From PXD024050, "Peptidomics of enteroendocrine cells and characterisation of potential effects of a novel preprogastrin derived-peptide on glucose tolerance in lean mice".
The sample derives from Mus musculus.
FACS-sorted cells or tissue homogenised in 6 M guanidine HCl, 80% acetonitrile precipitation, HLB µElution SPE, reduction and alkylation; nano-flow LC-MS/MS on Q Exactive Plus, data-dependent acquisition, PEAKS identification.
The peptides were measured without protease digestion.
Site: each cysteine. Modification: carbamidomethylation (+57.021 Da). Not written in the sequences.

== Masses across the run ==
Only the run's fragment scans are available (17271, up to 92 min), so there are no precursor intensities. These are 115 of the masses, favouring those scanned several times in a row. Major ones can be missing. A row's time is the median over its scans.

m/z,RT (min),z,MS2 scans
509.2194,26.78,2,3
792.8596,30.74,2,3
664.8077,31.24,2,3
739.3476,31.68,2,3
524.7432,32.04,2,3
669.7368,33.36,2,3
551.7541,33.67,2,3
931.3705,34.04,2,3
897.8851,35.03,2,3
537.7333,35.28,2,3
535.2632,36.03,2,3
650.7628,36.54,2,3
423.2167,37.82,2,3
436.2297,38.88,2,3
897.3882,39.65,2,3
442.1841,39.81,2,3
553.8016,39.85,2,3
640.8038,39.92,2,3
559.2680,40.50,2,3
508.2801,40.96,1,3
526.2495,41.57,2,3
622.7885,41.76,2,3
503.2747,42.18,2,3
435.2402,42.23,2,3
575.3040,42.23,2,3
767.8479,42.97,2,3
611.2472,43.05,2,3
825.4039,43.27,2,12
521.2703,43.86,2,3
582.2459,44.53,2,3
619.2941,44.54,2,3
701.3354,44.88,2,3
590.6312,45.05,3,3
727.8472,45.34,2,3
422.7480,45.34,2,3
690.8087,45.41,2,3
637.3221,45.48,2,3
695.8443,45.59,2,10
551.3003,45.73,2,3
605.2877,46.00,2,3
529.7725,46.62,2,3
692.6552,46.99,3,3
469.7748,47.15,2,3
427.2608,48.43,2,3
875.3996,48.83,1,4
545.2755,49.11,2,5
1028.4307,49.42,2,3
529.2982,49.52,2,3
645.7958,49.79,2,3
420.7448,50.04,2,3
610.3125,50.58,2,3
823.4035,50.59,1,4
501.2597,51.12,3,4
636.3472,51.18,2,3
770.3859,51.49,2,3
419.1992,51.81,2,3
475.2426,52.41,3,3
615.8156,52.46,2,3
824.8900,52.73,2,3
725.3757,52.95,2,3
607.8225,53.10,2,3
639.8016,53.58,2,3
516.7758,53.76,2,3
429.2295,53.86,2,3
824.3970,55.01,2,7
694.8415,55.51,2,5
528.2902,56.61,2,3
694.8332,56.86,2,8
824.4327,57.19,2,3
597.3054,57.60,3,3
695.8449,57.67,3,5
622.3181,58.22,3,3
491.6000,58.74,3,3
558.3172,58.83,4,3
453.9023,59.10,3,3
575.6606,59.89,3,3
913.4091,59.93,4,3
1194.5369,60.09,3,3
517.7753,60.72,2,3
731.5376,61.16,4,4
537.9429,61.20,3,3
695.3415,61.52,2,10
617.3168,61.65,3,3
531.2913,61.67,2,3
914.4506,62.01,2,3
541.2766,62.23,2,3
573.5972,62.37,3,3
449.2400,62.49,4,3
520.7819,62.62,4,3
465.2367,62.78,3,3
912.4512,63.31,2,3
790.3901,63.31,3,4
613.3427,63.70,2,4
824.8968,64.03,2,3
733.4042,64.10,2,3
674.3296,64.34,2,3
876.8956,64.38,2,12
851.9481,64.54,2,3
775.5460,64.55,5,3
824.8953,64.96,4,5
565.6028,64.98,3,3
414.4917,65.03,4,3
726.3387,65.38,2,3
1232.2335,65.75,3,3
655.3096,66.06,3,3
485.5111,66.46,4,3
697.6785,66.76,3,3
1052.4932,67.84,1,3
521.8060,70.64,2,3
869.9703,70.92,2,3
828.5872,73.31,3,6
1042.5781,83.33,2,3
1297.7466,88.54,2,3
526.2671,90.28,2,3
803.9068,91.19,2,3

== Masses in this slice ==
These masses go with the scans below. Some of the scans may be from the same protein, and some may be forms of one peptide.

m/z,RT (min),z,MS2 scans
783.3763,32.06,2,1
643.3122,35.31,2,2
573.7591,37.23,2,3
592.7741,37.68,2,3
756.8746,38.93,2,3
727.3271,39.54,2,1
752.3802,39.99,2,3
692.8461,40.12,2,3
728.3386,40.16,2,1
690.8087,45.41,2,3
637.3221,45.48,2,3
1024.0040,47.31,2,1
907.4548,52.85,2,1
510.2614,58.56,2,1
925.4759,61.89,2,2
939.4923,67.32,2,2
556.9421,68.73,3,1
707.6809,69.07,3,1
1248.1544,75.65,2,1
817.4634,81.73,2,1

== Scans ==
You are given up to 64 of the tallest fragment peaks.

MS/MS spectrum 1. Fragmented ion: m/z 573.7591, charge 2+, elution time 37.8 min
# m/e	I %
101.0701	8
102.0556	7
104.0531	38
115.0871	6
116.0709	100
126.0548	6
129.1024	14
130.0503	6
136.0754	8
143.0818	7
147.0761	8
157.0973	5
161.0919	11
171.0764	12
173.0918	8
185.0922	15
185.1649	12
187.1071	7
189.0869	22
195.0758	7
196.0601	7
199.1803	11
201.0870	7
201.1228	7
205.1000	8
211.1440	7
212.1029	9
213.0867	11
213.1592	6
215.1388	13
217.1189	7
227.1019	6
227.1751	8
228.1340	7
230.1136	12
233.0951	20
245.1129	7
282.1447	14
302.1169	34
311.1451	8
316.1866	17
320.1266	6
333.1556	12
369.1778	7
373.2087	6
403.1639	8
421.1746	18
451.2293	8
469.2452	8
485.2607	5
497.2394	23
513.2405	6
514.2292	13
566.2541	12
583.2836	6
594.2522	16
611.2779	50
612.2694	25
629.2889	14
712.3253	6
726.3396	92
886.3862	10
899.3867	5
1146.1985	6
Annotation: Imm-M = 104.0531, y(1) = 116.0709, internal PS-CO = 157.0973, a(2) = 161.0919, b(2)-H2O = 171.0764, internal PS = 185.0922, b(2) = 189.0869, internal TM-CO = 205.1000, y(2)-H2O = 212.1029, y(2)-NH3 = 213.0867, y(2) = 230.1136, internal TM = 233.0951, internal PPS = 282.1447, b(3)-H2O = 302.1169, b(3) = 320.1266, internal PPSS = 369.1778, b(4)-H2O = 403.1639, b(4) = 421.1746, y(6)-H2O = 514.2292, y(7)-H2O = 611.2779, y(7) = 629.2889, y(8) = 726.3396, b(10)-H2O = 899.3867
Peptide call: STMTPPSSGANP
Confidence in the match: secure, 99%

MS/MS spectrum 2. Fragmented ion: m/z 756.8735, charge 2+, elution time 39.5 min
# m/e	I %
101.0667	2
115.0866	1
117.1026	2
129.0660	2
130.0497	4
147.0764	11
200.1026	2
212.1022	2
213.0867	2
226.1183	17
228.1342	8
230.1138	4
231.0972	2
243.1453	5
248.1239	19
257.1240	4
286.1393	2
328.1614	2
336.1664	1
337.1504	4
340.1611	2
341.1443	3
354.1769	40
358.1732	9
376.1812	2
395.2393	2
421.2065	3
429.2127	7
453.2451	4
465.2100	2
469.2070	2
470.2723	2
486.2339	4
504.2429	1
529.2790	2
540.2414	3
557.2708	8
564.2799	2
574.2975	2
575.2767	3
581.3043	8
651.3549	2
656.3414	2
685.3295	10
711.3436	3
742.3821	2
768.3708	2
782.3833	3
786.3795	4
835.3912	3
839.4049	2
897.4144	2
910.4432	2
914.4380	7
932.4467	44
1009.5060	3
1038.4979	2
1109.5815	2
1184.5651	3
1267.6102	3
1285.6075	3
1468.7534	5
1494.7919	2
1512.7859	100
Annotation: y(1)-H2O = 129.0660, y(1)-NH3 = 130.0497, y(1) = 147.0764, internal AGA = 200.1026, b(2) = 228.1342, y(2)-H2O = 230.1138, y(2)-NH3 = 231.0972, y(2) = 248.1239, internal GAQ = 257.1240, internal AGAQ = 328.1614, internal QPQ = 354.1769, y(3)-H2O = 358.1732, y(3) = 376.1812, y(4)-H2O = 429.2127, b(4) = 453.2451, y(5)-H2O = 486.2339, y(5) = 504.2429, y(6)-H2O = 557.2708, b(5)-NH3 = 564.2799, y(6) = 575.2767, b(5) = 581.3043, internal PQQPPY = 711.3436, y(8) = 835.3912, y(9)-H2O = 914.4380, y(9) = 932.4467, b(9) = 1009.5060, y(12)-H2O = 1267.6102, y(12) = 1285.6075
Peptide call: VQPQQPPYAGAQTQ
Confidence in the match: secure, 99%

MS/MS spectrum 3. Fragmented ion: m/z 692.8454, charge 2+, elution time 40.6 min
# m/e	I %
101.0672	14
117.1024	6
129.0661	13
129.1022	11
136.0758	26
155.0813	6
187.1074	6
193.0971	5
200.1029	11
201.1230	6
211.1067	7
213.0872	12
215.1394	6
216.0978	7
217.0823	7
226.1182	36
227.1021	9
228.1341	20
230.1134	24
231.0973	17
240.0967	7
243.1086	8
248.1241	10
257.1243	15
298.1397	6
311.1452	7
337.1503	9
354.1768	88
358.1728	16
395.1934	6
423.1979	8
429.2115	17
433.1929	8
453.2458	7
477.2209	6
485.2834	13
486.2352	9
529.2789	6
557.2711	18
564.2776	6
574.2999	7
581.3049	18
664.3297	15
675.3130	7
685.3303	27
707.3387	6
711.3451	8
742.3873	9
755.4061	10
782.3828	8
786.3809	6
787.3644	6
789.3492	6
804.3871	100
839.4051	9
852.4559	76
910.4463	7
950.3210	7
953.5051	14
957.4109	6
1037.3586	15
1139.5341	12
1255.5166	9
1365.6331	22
Relative to scan 2, this peptide measures about 128.06 Da lighter. The peaks in common include scan 2's b(2), b(4) and b(5). Moved by the same mass: scan 2's y(3) to 248.1241 (y(2) here), y(8) to 707.3387 (y(7) here), y(9) to 804.3871 (y(8) here).
Annotation: Imm-Y = 136.0758, internal AGA = 200.1029, b(2)-NH3 = 211.1067, b(2) = 228.1341, y(2)-H2O = 230.1134, y(2)-NH3 = 231.0973, y(2) = 248.1241, internal GAQ = 257.1243, internal QPQ = 354.1768, y(4)-H2O = 358.1728, y(5)-H2O = 429.2115, b(4) = 453.2458, internal QPPY = 486.2352, internal PPYAGA = 557.2711, b(5)-NH3 = 564.2776, b(5) = 581.3049, y(7) = 707.3387, internal PQQPPY = 711.3451, y(8)-H2O = 786.3809, y(8)-NH3 = 787.3644, y(8) = 804.3871
Peptide call: VQPQQPPYAGAQT
Confidence in the match: probable, 90%

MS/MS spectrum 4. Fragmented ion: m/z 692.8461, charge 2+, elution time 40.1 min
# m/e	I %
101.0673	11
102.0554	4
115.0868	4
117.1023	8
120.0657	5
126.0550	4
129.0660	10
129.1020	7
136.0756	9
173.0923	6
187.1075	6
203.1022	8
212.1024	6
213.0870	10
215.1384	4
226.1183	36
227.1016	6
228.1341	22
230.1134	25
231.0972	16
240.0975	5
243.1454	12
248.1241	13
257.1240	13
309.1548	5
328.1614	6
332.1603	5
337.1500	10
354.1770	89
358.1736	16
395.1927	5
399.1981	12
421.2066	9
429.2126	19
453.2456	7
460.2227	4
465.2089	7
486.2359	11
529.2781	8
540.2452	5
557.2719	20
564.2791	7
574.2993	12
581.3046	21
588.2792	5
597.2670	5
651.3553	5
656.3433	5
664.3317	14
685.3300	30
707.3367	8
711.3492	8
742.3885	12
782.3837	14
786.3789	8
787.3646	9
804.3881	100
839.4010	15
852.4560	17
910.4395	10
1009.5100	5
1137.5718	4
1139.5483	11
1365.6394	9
The same precursor as scan 3. The peaks in common include scan 3's b(2), b(4), b(5), y(2), y(7) and y(8).
Annotation: y(1)-H2O = 102.0554, y(1) = 120.0657, Imm-Y = 136.0756, b(2) = 228.1341, y(2)-H2O = 230.1134, y(2)-NH3 = 231.0972, y(2) = 248.1241, internal GAQ = 257.1240, internal AGAQ = 328.1614, internal PYA = 332.1603, internal QPQ = 354.1770, y(4)-H2O = 358.1736, y(5)-H2O = 429.2126, b(4) = 453.2456, internal PYAGA = 460.2227, internal QPPY = 486.2359, internal PPYAGA = 557.2719, b(5)-NH3 = 564.2791, b(5) = 581.3046, internal PYAGAQ = 588.2792, y(7) = 707.3367, internal PQQPPY = 711.3492, y(8)-H2O = 786.3789, y(8)-NH3 = 787.3646, y(8) = 804.3881, b(9) = 1009.5100, b(11) = 1137.5718, y(11)-H2O = 1139.5483
Peptide call: VQPQQPPYAGAQT
Confidence in the match: secure, 99%

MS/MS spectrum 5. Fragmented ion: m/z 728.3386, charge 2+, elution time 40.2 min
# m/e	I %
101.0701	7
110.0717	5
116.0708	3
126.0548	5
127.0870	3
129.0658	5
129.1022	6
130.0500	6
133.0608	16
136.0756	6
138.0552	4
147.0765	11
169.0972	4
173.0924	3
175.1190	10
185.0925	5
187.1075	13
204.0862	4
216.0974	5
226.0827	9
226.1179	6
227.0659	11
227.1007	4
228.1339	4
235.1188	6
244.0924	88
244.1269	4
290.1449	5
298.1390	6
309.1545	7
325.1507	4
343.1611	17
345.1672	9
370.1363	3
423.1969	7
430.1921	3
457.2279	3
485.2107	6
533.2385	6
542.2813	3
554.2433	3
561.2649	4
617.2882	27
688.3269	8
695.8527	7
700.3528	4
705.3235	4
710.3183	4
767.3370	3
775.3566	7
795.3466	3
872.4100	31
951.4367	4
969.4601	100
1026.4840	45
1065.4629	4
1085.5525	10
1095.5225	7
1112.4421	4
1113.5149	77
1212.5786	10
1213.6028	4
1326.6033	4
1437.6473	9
Annotation: Imm-Q = 101.0701, internal AP = 169.0972, y(1) = 175.1190, internal PS = 185.0925, internal VS = 187.1075, a(2) = 216.0974, b(2)-H2O = 226.0827, internal VSG-H2O = 226.1179, b(2)-NH3 = 227.0659, internal QV = 228.1339, b(2) = 244.0924, internal VSG = 244.1269, y(2) = 290.1449, b(3)-H2O = 325.1507, b(3) = 343.1611, b(4) = 430.1921, y(5) = 617.2882, y(6) = 688.3269, y(7) = 775.3566, y(8) = 872.4100, y(9) = 969.4601, y(10) = 1026.4840, y(11) = 1113.5149, y(12) = 1212.5786
Peptide call: DQVSGPPSAPTEDR
Confidence in the match: secure, 99%

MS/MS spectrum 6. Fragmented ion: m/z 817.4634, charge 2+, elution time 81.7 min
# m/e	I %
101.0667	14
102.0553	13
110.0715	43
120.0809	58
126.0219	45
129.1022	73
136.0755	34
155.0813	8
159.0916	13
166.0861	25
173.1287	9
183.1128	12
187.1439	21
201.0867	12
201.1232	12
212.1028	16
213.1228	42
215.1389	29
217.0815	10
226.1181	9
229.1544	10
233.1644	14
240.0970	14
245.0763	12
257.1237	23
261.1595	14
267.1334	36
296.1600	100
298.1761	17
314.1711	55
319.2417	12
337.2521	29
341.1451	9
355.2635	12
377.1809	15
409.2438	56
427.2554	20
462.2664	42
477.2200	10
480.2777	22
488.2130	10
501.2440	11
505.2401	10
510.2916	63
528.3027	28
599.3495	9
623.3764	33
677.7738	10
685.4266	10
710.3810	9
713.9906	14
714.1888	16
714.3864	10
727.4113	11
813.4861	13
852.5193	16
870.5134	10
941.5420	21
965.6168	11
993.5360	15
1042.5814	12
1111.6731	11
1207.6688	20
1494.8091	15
Annotation: Imm-F = 120.0809, y(1) = 166.0861, internal VT-CO = 173.1287, internal VT-H2O = 183.1128, internal TI-CO = 187.1439, internal VT = 201.1232, b(2) = 213.1228, internal TI = 215.1389, internal QQ = 257.1237, y(2) = 267.1334, b(3)-H2O = 296.1600, b(3) = 314.1711, y(3)-H2O = 377.1809, b(4)-H2O = 409.2438, b(4) = 427.2554, y(4)-H2O = 505.2401, b(5)-H2O = 510.2916, b(5) = 528.3027, b(6)-H2O = 623.3764, b(8)-H2O = 852.5193, y(8) = 993.5360, b(10) = 1111.6731, y(10) = 1207.6688
Peptide call: [Acetyl]-AVTITLKTLQQQTF
Confidence in the match: secure, 99%

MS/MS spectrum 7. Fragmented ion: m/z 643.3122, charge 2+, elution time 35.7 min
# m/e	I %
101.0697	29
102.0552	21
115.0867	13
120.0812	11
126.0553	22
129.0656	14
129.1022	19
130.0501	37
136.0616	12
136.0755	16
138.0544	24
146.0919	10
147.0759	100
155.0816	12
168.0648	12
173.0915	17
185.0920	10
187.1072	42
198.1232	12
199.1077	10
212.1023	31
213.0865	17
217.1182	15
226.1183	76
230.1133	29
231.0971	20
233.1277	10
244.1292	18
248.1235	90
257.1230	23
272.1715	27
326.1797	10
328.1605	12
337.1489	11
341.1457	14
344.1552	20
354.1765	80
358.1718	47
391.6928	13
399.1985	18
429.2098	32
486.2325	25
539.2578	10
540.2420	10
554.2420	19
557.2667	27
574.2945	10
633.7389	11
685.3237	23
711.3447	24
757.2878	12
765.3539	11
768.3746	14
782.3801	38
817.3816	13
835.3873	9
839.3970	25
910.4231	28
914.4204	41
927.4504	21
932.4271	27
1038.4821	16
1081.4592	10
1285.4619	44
Compared with scan 2, this peptide measures about 227.12 Da lighter. Shared peaks include scan 2's y(1), y(2) and y(8). Shifted by that mass: that scan's b(4) to 226.1183 (b(2) here), b(5) to 354.1765 (b(3) here), b(9) to 782.3801 (b(7) here).
Annotation: Imm-Q = 101.0697, y(1)-H2O = 129.0656, y(1)-NH3 = 130.0501, Imm-Y = 136.0755, y(1) = 147.0759, a(2) = 198.1232, b(2) = 226.1183, y(2)-H2O = 230.1133, y(2)-NH3 = 231.0971, y(2) = 248.1235, internal QQ = 257.1230, a(3) = 326.1797, internal AGAQ = 328.1605, b(3)-NH3 = 337.1489, b(3) = 354.1765, y(3)-H2O = 358.1718, y(4)-H2O = 429.2098, y(5)-H2O = 486.2325, y(6)-H2O = 557.2667, b(6) = 711.3447, b(7)-NH3 = 765.3539, b(7) = 782.3801, y(8)-H2O = 817.3816, y(8) = 835.3873, b(8) = 839.3970
Peptide call: PQQPPYAGAQTQ
Confidence in the match: secure, 99%

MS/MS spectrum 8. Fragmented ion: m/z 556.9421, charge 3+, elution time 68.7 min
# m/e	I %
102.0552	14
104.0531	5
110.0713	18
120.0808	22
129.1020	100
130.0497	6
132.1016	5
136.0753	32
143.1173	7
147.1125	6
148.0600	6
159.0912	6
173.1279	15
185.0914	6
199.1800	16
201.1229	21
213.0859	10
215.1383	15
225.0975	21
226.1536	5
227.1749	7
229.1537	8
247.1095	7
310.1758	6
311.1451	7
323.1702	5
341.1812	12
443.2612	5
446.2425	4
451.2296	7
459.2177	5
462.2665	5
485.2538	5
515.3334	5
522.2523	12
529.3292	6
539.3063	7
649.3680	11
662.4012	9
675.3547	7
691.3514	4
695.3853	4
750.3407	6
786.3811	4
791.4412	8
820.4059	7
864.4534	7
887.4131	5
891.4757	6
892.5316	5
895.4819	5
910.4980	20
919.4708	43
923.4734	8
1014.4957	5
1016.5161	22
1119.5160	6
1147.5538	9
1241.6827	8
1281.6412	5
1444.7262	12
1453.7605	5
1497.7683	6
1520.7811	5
Annotation: Imm-M = 104.0531, Imm-H = 110.0713, Imm-Y = 136.0753, b(2) = 225.0975, y(2) = 310.1758, internal PDK = 341.1812, b(9)-H2O^2 = 451.2296, y(4) = 522.2523, y(6) = 750.3407, b(8) = 820.4059, a(9) = 891.4757, b(9) = 919.4708, b(10) = 1016.5161, b(11) = 1147.5538, y(13) = 1444.7262
Peptide call: SHLGRPDGVPMPDKY
Confidence in the match: probable, 90%

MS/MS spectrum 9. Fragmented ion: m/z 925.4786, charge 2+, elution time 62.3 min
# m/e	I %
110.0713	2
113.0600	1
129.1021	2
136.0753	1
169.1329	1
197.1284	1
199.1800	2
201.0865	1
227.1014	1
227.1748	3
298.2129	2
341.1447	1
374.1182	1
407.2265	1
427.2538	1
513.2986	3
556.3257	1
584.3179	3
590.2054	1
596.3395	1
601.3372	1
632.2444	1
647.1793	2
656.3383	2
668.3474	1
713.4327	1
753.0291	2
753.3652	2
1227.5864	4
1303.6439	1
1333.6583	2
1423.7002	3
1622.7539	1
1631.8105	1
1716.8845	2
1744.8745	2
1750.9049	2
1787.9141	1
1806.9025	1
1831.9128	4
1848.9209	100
Annotation: a(2) = 199.1800, b(2) = 227.1748, b(3) = 298.2129, b(4) = 427.2538, b(12)-NH3^2 = 601.3372, y(6) = 632.2444, y(12) = 1227.5864, y(14) = 1423.7002
Peptide call: LLAEPVPGIKAEPDESNA
Confidence in the match: probable, 90%

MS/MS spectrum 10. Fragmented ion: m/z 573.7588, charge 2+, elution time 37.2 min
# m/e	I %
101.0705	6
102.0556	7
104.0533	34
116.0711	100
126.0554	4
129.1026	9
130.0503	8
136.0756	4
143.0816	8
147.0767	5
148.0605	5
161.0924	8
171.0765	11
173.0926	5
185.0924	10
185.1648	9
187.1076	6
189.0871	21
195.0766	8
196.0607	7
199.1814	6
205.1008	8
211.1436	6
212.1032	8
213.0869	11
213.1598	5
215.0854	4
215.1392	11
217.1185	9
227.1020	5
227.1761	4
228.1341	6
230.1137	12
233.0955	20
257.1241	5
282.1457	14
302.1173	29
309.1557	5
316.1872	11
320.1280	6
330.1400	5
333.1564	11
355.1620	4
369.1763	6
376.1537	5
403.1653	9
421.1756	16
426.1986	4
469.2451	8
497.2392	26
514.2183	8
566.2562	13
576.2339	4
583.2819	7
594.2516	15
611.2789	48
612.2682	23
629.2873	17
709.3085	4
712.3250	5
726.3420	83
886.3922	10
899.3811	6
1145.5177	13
The same precursor as scan 1. The peaks in common include that scan's b(2), b(3), b(4), y(1), y(2), y(7) and y(8).
Annotation: Imm-M = 104.0533, y(1) = 116.0711, a(2) = 161.0924, b(2)-H2O = 171.0765, internal PS = 185.0924, b(2) = 189.0871, internal TM-CO = 205.1008, y(2)-H2O = 212.1032, y(2)-NH3 = 213.0869, internal TM-H2O = 215.0854, y(2) = 230.1137, internal TM = 233.0955, internal PPS = 282.1457, b(3)-H2O = 302.1173, b(3) = 320.1280, internal SGAN = 330.1400, internal PPSS = 369.1763, b(4)-H2O = 403.1653, b(4) = 421.1756, internal PPSSG = 426.1986, internal PPSSGA = 497.2392, y(7)-H2O = 611.2789, y(7)-NH3 = 612.2682, y(7) = 629.2873, y(8) = 726.3420
Peptide call: STMTPPSSGANP
Confidence in the match: secure, 99%

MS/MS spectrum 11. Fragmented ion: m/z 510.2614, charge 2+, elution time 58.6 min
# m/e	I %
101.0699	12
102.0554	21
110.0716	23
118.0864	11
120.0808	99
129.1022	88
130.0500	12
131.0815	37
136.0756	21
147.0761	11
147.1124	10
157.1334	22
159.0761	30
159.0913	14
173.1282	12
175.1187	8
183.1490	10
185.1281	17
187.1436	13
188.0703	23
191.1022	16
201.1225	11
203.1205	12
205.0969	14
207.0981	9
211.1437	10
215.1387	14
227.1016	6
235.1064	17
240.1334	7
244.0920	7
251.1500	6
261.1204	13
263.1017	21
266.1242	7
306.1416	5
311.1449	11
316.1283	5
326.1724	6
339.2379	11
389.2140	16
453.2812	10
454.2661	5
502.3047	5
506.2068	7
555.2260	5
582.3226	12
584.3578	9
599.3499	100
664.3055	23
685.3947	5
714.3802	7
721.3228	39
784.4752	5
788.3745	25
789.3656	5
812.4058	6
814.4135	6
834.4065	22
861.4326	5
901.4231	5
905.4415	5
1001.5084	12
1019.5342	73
Annotation: Imm-Q = 101.0699, Imm-F = 120.0808, y(1)-NH3 = 130.0500, a(2) = 131.0815, y(1) = 147.0761, b(2) = 159.0761, y(2)-NH3 = 244.0920, y(2) = 261.1204, b(3) = 306.1416, internal DPL = 326.1724, internal PLK = 339.2379, y(3) = 389.2140, internal PLKN = 453.2812, internal DPLK = 454.2661, y(4) = 502.3047, y(5)-NH3 = 582.3226, y(5) = 599.3499, y(6) = 714.3802, y(7) = 861.4326
Peptide call: SAFDPLKNQ
Confidence in the match: secure, 99%

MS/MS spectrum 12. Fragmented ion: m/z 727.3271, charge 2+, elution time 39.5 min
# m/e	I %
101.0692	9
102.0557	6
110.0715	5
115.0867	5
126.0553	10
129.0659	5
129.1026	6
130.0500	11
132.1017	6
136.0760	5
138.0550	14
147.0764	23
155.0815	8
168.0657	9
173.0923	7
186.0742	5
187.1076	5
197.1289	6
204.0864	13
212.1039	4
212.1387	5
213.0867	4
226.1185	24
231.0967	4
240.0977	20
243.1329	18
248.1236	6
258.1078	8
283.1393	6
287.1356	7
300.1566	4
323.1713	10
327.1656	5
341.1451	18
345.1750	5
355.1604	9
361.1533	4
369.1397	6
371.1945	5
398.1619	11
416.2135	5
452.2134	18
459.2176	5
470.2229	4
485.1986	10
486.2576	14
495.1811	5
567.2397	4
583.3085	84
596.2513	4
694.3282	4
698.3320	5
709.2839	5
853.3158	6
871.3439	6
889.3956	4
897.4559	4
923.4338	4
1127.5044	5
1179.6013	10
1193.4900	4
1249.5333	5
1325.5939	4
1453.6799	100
Annotation: Imm-Q = 101.0692, a(1) = 102.0557, y(1) = 132.1017, b(2)-H2O = 240.0977, y(2)-H2O = 243.1329, b(2) = 258.1078, internal GPQ = 283.1393, internal PPQ = 323.1713, internal PQD = 341.1451, internal PQE = 355.1604, b(3)-H2O = 369.1397, y(3)-H2O = 371.1945, internal PPQE = 452.2134, y(4) = 486.2576, y(5) = 583.3085, y(6) = 698.3320, b(8)-H2O = 853.3158, b(8) = 871.3439, y(8) = 923.4338, b(11) = 1193.4900
Peptide call: EQESGPQDPPQEL
Confidence in the match: secure, 99%

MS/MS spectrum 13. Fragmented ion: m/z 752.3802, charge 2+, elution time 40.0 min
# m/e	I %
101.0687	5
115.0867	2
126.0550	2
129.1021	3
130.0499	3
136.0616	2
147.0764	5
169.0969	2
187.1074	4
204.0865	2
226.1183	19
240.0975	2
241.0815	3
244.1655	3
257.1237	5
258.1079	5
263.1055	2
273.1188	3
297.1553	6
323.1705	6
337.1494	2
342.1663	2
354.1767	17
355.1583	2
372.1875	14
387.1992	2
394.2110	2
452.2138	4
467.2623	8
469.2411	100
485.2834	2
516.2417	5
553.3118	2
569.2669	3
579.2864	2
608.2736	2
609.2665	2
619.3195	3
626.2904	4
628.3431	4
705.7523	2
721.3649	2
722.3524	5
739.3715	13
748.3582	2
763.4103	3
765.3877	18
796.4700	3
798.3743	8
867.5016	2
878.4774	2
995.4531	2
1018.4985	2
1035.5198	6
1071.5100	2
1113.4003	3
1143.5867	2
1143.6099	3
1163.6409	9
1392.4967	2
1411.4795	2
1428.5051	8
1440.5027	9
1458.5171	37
Annotation: y(1)-NH3 = 130.0499, y(1) = 147.0764, internal PA = 169.0969, internal QP = 226.1183, y(2)-H2O = 257.1237, y(2)-NH3 = 258.1079, b(3) = 273.1188, internal PAQ = 297.1553, internal QPP = 323.1705, y(3)-H2O = 354.1767, y(3)-NH3 = 355.1583, y(3) = 372.1875, internal PAQP = 394.2110, y(4)-NH3 = 452.2138, internal PQQL = 467.2623, y(4) = 469.2411, b(6)-H2O = 608.2736, b(6)-NH3 = 609.2665, internal PAQPPQ = 619.3195, b(6) = 626.2904, b(7)-H2O = 721.3649, b(7)-NH3 = 722.3524, b(7) = 739.3715, y(7)-NH3 = 748.3582, y(7) = 765.3877, y(8) = 878.4774, b(10)-NH3 = 1018.4985, b(10) = 1035.5198
Peptide call: SGQPQQLPAQPPQQ
Confidence in the match: probable, 90%

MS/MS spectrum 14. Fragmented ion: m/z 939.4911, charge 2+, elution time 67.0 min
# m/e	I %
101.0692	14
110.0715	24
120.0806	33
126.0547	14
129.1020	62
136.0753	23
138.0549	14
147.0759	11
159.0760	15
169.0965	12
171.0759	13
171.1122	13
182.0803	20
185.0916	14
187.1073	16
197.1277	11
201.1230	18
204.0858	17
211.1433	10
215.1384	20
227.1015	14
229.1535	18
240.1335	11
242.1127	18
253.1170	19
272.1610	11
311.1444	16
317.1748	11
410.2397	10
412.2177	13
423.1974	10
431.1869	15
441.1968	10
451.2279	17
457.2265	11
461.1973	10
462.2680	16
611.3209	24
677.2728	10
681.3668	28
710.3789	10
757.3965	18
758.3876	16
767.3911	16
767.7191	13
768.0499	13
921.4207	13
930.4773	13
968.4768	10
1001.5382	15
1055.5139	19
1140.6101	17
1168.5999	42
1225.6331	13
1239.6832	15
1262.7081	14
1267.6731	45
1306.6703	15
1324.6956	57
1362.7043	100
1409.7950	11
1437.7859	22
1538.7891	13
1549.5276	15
Annotation: Imm-Q = 101.0692, Imm-Y = 136.0753, b(2) = 159.0760, y(1) = 182.0803, y(2) = 253.1170, internal GIT = 272.1610, internal PNSL = 412.2177, y(4) = 441.1968, y(7) = 710.3789, b(7) = 757.3965, precursor-H2O^2 = 930.4773, b(9) = 968.4768, b(10) = 1055.5139, a(11) = 1140.6101, b(11) = 1168.5999, a(12) = 1239.6832, b(12) = 1267.6731, b(13)-H2O = 1306.6703, b(13) = 1324.6956, b(14) = 1437.7859
Peptide call: ASSQLNRPNSLVGITSAY
Confidence in the match: secure, 99%

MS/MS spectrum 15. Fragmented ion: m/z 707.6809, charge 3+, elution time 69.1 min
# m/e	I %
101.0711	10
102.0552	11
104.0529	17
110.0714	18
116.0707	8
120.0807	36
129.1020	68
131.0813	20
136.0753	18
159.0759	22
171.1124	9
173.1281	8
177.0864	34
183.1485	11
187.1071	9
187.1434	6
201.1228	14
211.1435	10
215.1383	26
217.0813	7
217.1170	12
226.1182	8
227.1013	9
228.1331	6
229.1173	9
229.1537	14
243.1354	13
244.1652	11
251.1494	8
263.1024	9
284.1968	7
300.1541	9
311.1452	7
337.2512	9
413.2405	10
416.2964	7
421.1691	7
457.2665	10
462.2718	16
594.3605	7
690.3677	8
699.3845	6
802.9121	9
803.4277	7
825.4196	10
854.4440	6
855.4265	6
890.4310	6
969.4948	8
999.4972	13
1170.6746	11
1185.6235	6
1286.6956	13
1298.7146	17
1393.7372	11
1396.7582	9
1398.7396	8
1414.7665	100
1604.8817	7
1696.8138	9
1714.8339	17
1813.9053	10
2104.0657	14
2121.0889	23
Annotation: Imm-Q = 101.0711, Imm-E = 102.0552, Imm-M = 104.0529, Imm-F = 120.0807, a(2) = 131.0813, b(2) = 159.0759, y(2) = 177.0864, b(4) = 421.1691, b(8)-H2O = 855.4265, b(15)-H2O = 1696.8138, b(15) = 1714.8339, b(16) = 1813.9053
Peptide call: SAFDPLKNQDEINKNVMSA
Confidence in the match: probable, 90%

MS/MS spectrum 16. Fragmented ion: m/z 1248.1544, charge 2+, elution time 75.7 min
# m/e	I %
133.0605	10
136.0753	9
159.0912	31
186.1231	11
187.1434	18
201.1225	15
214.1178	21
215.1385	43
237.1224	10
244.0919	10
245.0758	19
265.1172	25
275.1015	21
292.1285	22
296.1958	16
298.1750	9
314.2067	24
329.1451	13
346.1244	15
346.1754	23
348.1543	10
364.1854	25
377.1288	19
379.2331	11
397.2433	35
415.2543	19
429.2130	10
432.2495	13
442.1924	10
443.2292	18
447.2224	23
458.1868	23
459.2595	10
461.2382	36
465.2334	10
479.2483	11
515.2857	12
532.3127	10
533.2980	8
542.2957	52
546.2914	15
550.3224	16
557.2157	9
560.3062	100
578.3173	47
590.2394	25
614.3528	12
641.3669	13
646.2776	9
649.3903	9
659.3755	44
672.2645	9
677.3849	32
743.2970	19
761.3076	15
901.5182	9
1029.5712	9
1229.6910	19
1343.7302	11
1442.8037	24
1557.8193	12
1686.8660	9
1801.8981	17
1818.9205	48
Annotation: y(1) = 133.0605, Imm-Y = 136.0753, internal VN-CO = 186.1231, a(2) = 187.1434, internal VT = 201.1225, internal VN = 214.1178, b(2) = 215.1385, internal TY-CO = 237.1224, y(2)-H2O = 244.0919, y(2)-NH3 = 245.0758, internal TY = 265.1172, b(3)-H2O = 296.1958, internal PVT = 298.1750, b(3) = 314.2067, internal NVD = 329.1451, internal VTY-H2O = 346.1754, internal VTY = 364.1854, y(3) = 377.1288, b(4)-H2O = 397.2433, b(4) = 415.2543, y(4)-H2O = 458.1868, internal YVPV = 459.2595, internal TYVP = 461.2382, internal PVTTF = 546.2914, a(5) = 550.3224, b(5)-H2O = 560.3062, b(5) = 578.3173, y(5) = 590.2394, a(6) = 649.3903, b(6)-H2O = 659.3755, b(6) = 677.3849, y(16)-NH3 = 1801.8981, y(16) = 1818.9205
Peptide call: TLVTYVPVTTFKNLQTVNVDEN
Confidence in the match: probable, 90%

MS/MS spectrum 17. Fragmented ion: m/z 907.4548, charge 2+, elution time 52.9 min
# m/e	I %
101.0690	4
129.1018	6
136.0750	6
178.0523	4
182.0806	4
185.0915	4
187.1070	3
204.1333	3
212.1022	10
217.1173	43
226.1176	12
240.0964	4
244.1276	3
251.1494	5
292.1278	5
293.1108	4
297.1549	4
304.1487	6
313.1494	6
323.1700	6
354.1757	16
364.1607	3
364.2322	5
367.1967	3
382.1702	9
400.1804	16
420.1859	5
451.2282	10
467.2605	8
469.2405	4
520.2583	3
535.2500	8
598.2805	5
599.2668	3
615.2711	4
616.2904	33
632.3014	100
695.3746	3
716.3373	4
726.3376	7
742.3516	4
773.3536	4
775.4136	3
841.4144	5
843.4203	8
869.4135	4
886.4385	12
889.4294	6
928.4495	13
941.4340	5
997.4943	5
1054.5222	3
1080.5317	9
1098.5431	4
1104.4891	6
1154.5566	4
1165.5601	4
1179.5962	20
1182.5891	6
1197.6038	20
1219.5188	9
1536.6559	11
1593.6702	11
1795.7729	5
Annotation: Imm-Q = 101.0690, Imm-Y = 136.0750, y(1) = 182.0806, b(3) = 292.1278, y(2)-NH3 = 293.1108, internal PAQ = 297.1549, internal QPP = 323.1700, internal QPQ = 354.1757, b(4) = 420.1859, internal QPPQ = 451.2282, internal PQQL = 467.2605, y(4) = 535.2500, y(5)-NH3 = 615.2711, y(5) = 632.3014, b(7) = 773.3536, b(8)-NH3 = 869.4135, b(8) = 886.4385, y(8) = 928.4495, b(10) = 1054.5222, b(11)-NH3 = 1165.5601, b(11) = 1182.5891
Peptide call: FSGQPQQLPAQPPQQY
Confidence in the match: probable, 90%

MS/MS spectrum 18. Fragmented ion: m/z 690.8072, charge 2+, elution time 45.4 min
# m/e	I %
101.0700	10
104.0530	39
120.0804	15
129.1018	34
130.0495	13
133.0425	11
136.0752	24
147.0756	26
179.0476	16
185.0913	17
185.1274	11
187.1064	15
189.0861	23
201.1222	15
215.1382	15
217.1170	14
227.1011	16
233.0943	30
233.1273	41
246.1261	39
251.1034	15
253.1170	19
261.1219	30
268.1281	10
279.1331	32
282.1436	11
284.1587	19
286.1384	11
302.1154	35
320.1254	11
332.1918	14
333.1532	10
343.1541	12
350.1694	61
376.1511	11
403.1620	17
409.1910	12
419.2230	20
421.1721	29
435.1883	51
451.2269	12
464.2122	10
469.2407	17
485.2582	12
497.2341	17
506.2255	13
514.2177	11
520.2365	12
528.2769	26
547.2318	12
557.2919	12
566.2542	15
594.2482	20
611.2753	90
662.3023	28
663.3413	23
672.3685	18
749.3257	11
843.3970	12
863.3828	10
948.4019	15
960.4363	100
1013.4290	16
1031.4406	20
Compared with scan 1, the neutral mass is about 234.10 Da heavier. Recurring here: scan 1's b(2), b(3) and b(4). Moved by the same mass: that scan's y(1) to 350.1694 (y(3) here), y(2) to 464.2122 (y(4) here), y(7) to 863.3828 (y(9) here), y(8) to 960.4363 (y(10) here).
Annotation: Imm-M = 104.0530, Imm-Y = 136.0752, b(2) = 189.0861, y(2) = 253.1170, internal PPS = 282.1436, b(3)-H2O = 302.1154, b(3) = 320.1254, y(3) = 350.1694, b(4)-H2O = 403.1620, b(4) = 421.1721, y(4) = 464.2122, internal PPSSGA = 497.2341, y(9) = 863.3828, y(10) = 960.4363, b(11)-H2O = 1013.4290, b(11) = 1031.4406
Peptide call: STMTPPSSGANPYA
Confidence in the match: secure, 99%

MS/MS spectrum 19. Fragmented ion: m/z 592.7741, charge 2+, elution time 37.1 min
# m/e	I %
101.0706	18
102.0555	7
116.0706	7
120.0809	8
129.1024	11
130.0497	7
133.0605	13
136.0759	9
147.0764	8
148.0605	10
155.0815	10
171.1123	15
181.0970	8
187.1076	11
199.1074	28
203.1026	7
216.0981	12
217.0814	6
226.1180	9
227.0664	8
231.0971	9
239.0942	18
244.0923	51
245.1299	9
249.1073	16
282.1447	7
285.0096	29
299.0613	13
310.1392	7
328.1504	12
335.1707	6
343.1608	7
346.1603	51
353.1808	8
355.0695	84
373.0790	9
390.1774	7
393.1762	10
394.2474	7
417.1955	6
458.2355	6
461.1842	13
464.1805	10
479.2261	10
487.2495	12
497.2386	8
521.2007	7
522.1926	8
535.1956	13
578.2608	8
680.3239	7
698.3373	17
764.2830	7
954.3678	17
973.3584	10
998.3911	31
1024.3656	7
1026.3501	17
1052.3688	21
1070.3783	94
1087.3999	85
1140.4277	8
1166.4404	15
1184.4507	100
Compared with scan 5, this peptide measures about 271.13 Da lighter. The peaks in common include that scan's b(2) and b(3). Moved by the same mass: scan 5's y(5) to 346.1603 (y(3) here), y(6) to 417.1955 (y(4) here), y(9) to 698.3373 (y(7) here).
Annotation: Imm-Q = 101.0706, Imm-E = 102.0555, y(1)-H2O = 130.0497, y(1) = 148.0605, a(2) = 216.0981, b(2)-NH3 = 227.0664, y(2)-H2O = 231.0971, b(2) = 244.0923, y(2) = 249.1073, y(3)-H2O = 328.1504, b(3) = 343.1608, y(3) = 346.1603, y(4) = 417.1955, y(7)-H2O = 680.3239, y(7) = 698.3373
Peptide call: DQVSGPPSAPTE
Confidence in the match: secure, 99%

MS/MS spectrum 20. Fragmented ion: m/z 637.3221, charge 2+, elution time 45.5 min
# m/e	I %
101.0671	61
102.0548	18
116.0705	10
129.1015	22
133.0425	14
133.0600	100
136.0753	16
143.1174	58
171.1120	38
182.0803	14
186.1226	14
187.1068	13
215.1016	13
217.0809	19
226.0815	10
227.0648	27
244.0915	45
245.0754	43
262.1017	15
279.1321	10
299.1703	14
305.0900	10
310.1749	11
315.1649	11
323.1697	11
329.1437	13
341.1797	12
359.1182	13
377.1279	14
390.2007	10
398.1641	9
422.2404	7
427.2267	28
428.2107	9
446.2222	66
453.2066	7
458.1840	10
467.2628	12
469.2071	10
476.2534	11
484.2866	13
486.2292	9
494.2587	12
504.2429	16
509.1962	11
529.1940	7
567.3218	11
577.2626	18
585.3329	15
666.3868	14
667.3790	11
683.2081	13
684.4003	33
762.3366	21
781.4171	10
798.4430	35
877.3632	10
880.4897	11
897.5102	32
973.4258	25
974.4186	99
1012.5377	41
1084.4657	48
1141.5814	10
Annotation: Imm-E = 102.0548, y(1) = 133.0600, y(2)-H2O = 244.0915, y(2)-NH3 = 245.0754, y(2) = 262.1017, internal TVN = 315.1649, internal NVD = 329.1437, y(3)-H2O = 359.1182, y(3) = 377.1279, internal VNVD = 428.2107, y(4)-H2O = 458.1840, b(4)-NH3 = 467.2628, b(4) = 484.2866, b(5)-H2O = 567.3218, b(5) = 585.3329, b(6)-H2O = 666.3868, b(6)-NH3 = 667.3790, b(6) = 684.4003, b(7)-NH3 = 781.4171, b(7) = 798.4430, b(8)-NH3 = 880.4897, b(8) = 897.5102, b(9) = 1012.5377, b(10) = 1141.5814
Peptide call: KNLQTVNVDEN
Confidence in the match: secure, 99%

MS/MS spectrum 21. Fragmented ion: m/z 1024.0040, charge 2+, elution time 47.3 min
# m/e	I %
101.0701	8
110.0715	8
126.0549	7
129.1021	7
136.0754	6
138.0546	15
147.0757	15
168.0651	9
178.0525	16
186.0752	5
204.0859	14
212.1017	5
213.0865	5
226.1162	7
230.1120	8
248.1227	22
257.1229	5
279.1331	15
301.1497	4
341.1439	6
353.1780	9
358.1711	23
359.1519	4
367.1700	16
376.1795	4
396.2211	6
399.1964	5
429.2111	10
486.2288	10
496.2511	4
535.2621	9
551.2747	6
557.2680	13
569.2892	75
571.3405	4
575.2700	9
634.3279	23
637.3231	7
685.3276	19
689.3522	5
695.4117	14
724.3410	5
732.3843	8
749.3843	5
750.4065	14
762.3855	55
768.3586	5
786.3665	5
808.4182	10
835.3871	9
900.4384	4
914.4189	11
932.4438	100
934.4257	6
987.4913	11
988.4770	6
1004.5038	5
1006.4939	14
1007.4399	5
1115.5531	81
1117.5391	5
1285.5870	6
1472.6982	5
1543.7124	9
Against scan 2, this peptide measures about 534.26 Da heavier. Shared peaks include that scan's y(1), y(2), y(3), y(6), y(8) and y(9). Shifted by that mass: that scan's b(2) to 762.3855 (b(8) here), b(4) to 987.4913 (b(10) here), b(5) to 1115.5531 (b(11) here).
Annotation: Imm-Q = 101.0701, Imm-H = 110.0715, Imm-Y = 136.0754, y(1) = 147.0757, b(3)-H2O = 212.1017, internal QP = 226.1162, b(3) = 230.1120, y(2) = 248.1227, internal QQ = 257.1229, internal AQT = 301.1497, y(3)-H2O = 358.1711, y(3)-NH3 = 359.1519, b(4) = 367.1700, y(3) = 376.1795, internal PAVQ = 396.2211, y(4)-H2O = 429.2111, y(5)-H2O = 486.2288, b(6) = 535.2621, y(6)-H2O = 557.2680, y(6) = 575.2700, b(7) = 634.3279, b(8) = 762.3855, y(8) = 835.3871, b(18)^2 = 900.4384, y(9) = 932.4438, b(10) = 987.4913, b(11) = 1115.5531
Peptide call: SAAHPAVQPQQPPYAGAQTQ
Confidence in the match: secure, 99%

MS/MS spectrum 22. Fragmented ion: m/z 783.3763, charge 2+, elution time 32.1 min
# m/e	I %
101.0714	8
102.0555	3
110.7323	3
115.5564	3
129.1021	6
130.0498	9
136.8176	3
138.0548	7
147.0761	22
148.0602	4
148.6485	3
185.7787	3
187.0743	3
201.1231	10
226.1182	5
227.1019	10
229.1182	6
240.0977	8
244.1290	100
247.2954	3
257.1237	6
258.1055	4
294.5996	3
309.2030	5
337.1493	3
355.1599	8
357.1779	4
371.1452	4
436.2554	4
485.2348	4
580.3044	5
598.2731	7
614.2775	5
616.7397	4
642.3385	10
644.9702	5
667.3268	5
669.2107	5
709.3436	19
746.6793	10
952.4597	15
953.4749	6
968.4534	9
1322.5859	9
Annotation: Imm-Q = 101.0714, Imm-E = 102.0555, y(1)-NH3 = 130.0498, y(1) = 147.0761, a(2) = 201.1231, y(2)-H2O = 226.1182, y(2)-NH3 = 227.1019, b(2) = 229.1182, y(2) = 244.1290, internal QQ = 257.1237, y(3)-H2O = 355.1599, b(3) = 357.1779, b(4) = 485.2348, internal PKEPQ = 580.3044, b(5) = 614.2775
Peptide call: DLQQEPKEPQEPQ
Confidence in the match: secure, 99%

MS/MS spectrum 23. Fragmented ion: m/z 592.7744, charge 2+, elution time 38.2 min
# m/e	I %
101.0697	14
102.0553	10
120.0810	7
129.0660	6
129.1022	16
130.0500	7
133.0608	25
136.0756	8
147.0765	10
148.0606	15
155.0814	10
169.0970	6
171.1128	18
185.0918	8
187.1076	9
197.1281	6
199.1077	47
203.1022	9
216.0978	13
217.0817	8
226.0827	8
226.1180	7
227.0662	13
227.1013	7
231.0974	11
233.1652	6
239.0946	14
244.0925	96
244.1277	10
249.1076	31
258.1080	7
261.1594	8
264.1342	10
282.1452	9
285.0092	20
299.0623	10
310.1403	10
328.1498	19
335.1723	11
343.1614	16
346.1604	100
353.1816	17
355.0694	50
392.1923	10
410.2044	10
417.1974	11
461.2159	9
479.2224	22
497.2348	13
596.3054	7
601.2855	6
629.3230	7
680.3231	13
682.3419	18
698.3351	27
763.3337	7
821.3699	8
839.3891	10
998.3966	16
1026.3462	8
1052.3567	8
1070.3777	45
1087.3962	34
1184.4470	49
The same precursor as scan 19. The peaks in common include that scan's b(2), b(3), y(1), y(2), y(3), y(4) and y(7).
Annotation: Imm-Q = 101.0697, Imm-E = 102.0553, y(1)-H2O = 130.0500, y(1) = 148.0606, a(2) = 216.0978, b(2)-H2O = 226.0827, internal VSG-H2O = 226.1180, b(2)-NH3 = 227.0662, y(2)-H2O = 231.0974, b(2) = 244.0925, internal VSG = 244.1277, y(2) = 249.1076, internal PPS-H2O = 264.1342, internal PPS = 282.1452, y(3)-H2O = 328.1498, b(3) = 343.1614, y(3) = 346.1604, internal PPSA = 353.1816, y(4) = 417.1974, y(6) = 601.2855, y(7)-H2O = 680.3231, y(7) = 698.3351, b(9) = 839.3891
Peptide call: DQVSGPPSAPTE
Confidence in the match: secure, 99%

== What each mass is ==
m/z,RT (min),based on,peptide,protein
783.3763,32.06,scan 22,DLQQEPKEPQEPQ,Ifi27l2b
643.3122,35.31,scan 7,PQQPPYAGAQTQ,Tfg
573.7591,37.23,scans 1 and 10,STMTPPSSGANP,Tfg
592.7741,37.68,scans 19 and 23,DQVSGPPSAPTE,Tfg
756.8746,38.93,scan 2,VQPQQPPYAGAQTQ,Tfg
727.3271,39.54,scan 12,EQESGPQDPPQEL,Ifi27l2b
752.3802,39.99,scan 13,SGQPQQLPAQPPQQ,Tfg
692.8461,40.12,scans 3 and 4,VQPQQPPYAGAQT,Tfg
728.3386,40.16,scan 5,DQVSGPPSAPTEDR,Tfg
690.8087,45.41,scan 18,STMTPPSSGANPYA,Tfg
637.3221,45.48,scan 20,KNLQTVNVDEN,Rpl31
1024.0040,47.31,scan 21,SAAHPAVQPQQPPYAGAQTQ,Tfg
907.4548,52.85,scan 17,FSGQPQQLPAQPPQQY,Tfg
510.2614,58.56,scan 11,SAFDPLKNQ,Tfg
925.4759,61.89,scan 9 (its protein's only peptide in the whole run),LLAEPVPGIKAEPDESNA,Ube2n (rests on one peptide)
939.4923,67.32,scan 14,ASSQLNRPNSLVGITSAY,Ppp1r12a
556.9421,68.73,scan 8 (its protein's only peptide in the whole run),SHLGRPDGVPMPDKY,Pgk1 (rests on one peptide)
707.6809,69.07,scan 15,SAFDPLKNQDEINKNVMSA,Tfg
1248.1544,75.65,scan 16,TLVTYVPVTTFKNLQTVNVDEN,Rpl31
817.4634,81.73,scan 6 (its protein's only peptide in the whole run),[Acetyl]-AVTITLKTLQQQTF,Rad23a (rests on one peptide)

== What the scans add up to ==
- Scans 1, 2, 3, 4, 5, 7, 10, 11, 13, 15, 17, 18, 19, 21 and 23: 12 peptides of TFG protein (Tfg, Q9Z1A1). These scans cover residues 167-185, 191-204, 216-235, 301-316 and 366-379 of its 397 residues.
- Scans 12 and 22: 2 peptides of Interferon alpha-inducible protein 27-like protein 2B (Ifi27l2b, Q8VC49). These scans cover residues 99-111 and 231-243 of its 283 residues.
- Scans 16 and 20: 2 peptides of Large ribosomal subunit protein eL31 (Rpl31, P62900). These scans cover residues 104-125 of its 125 residues.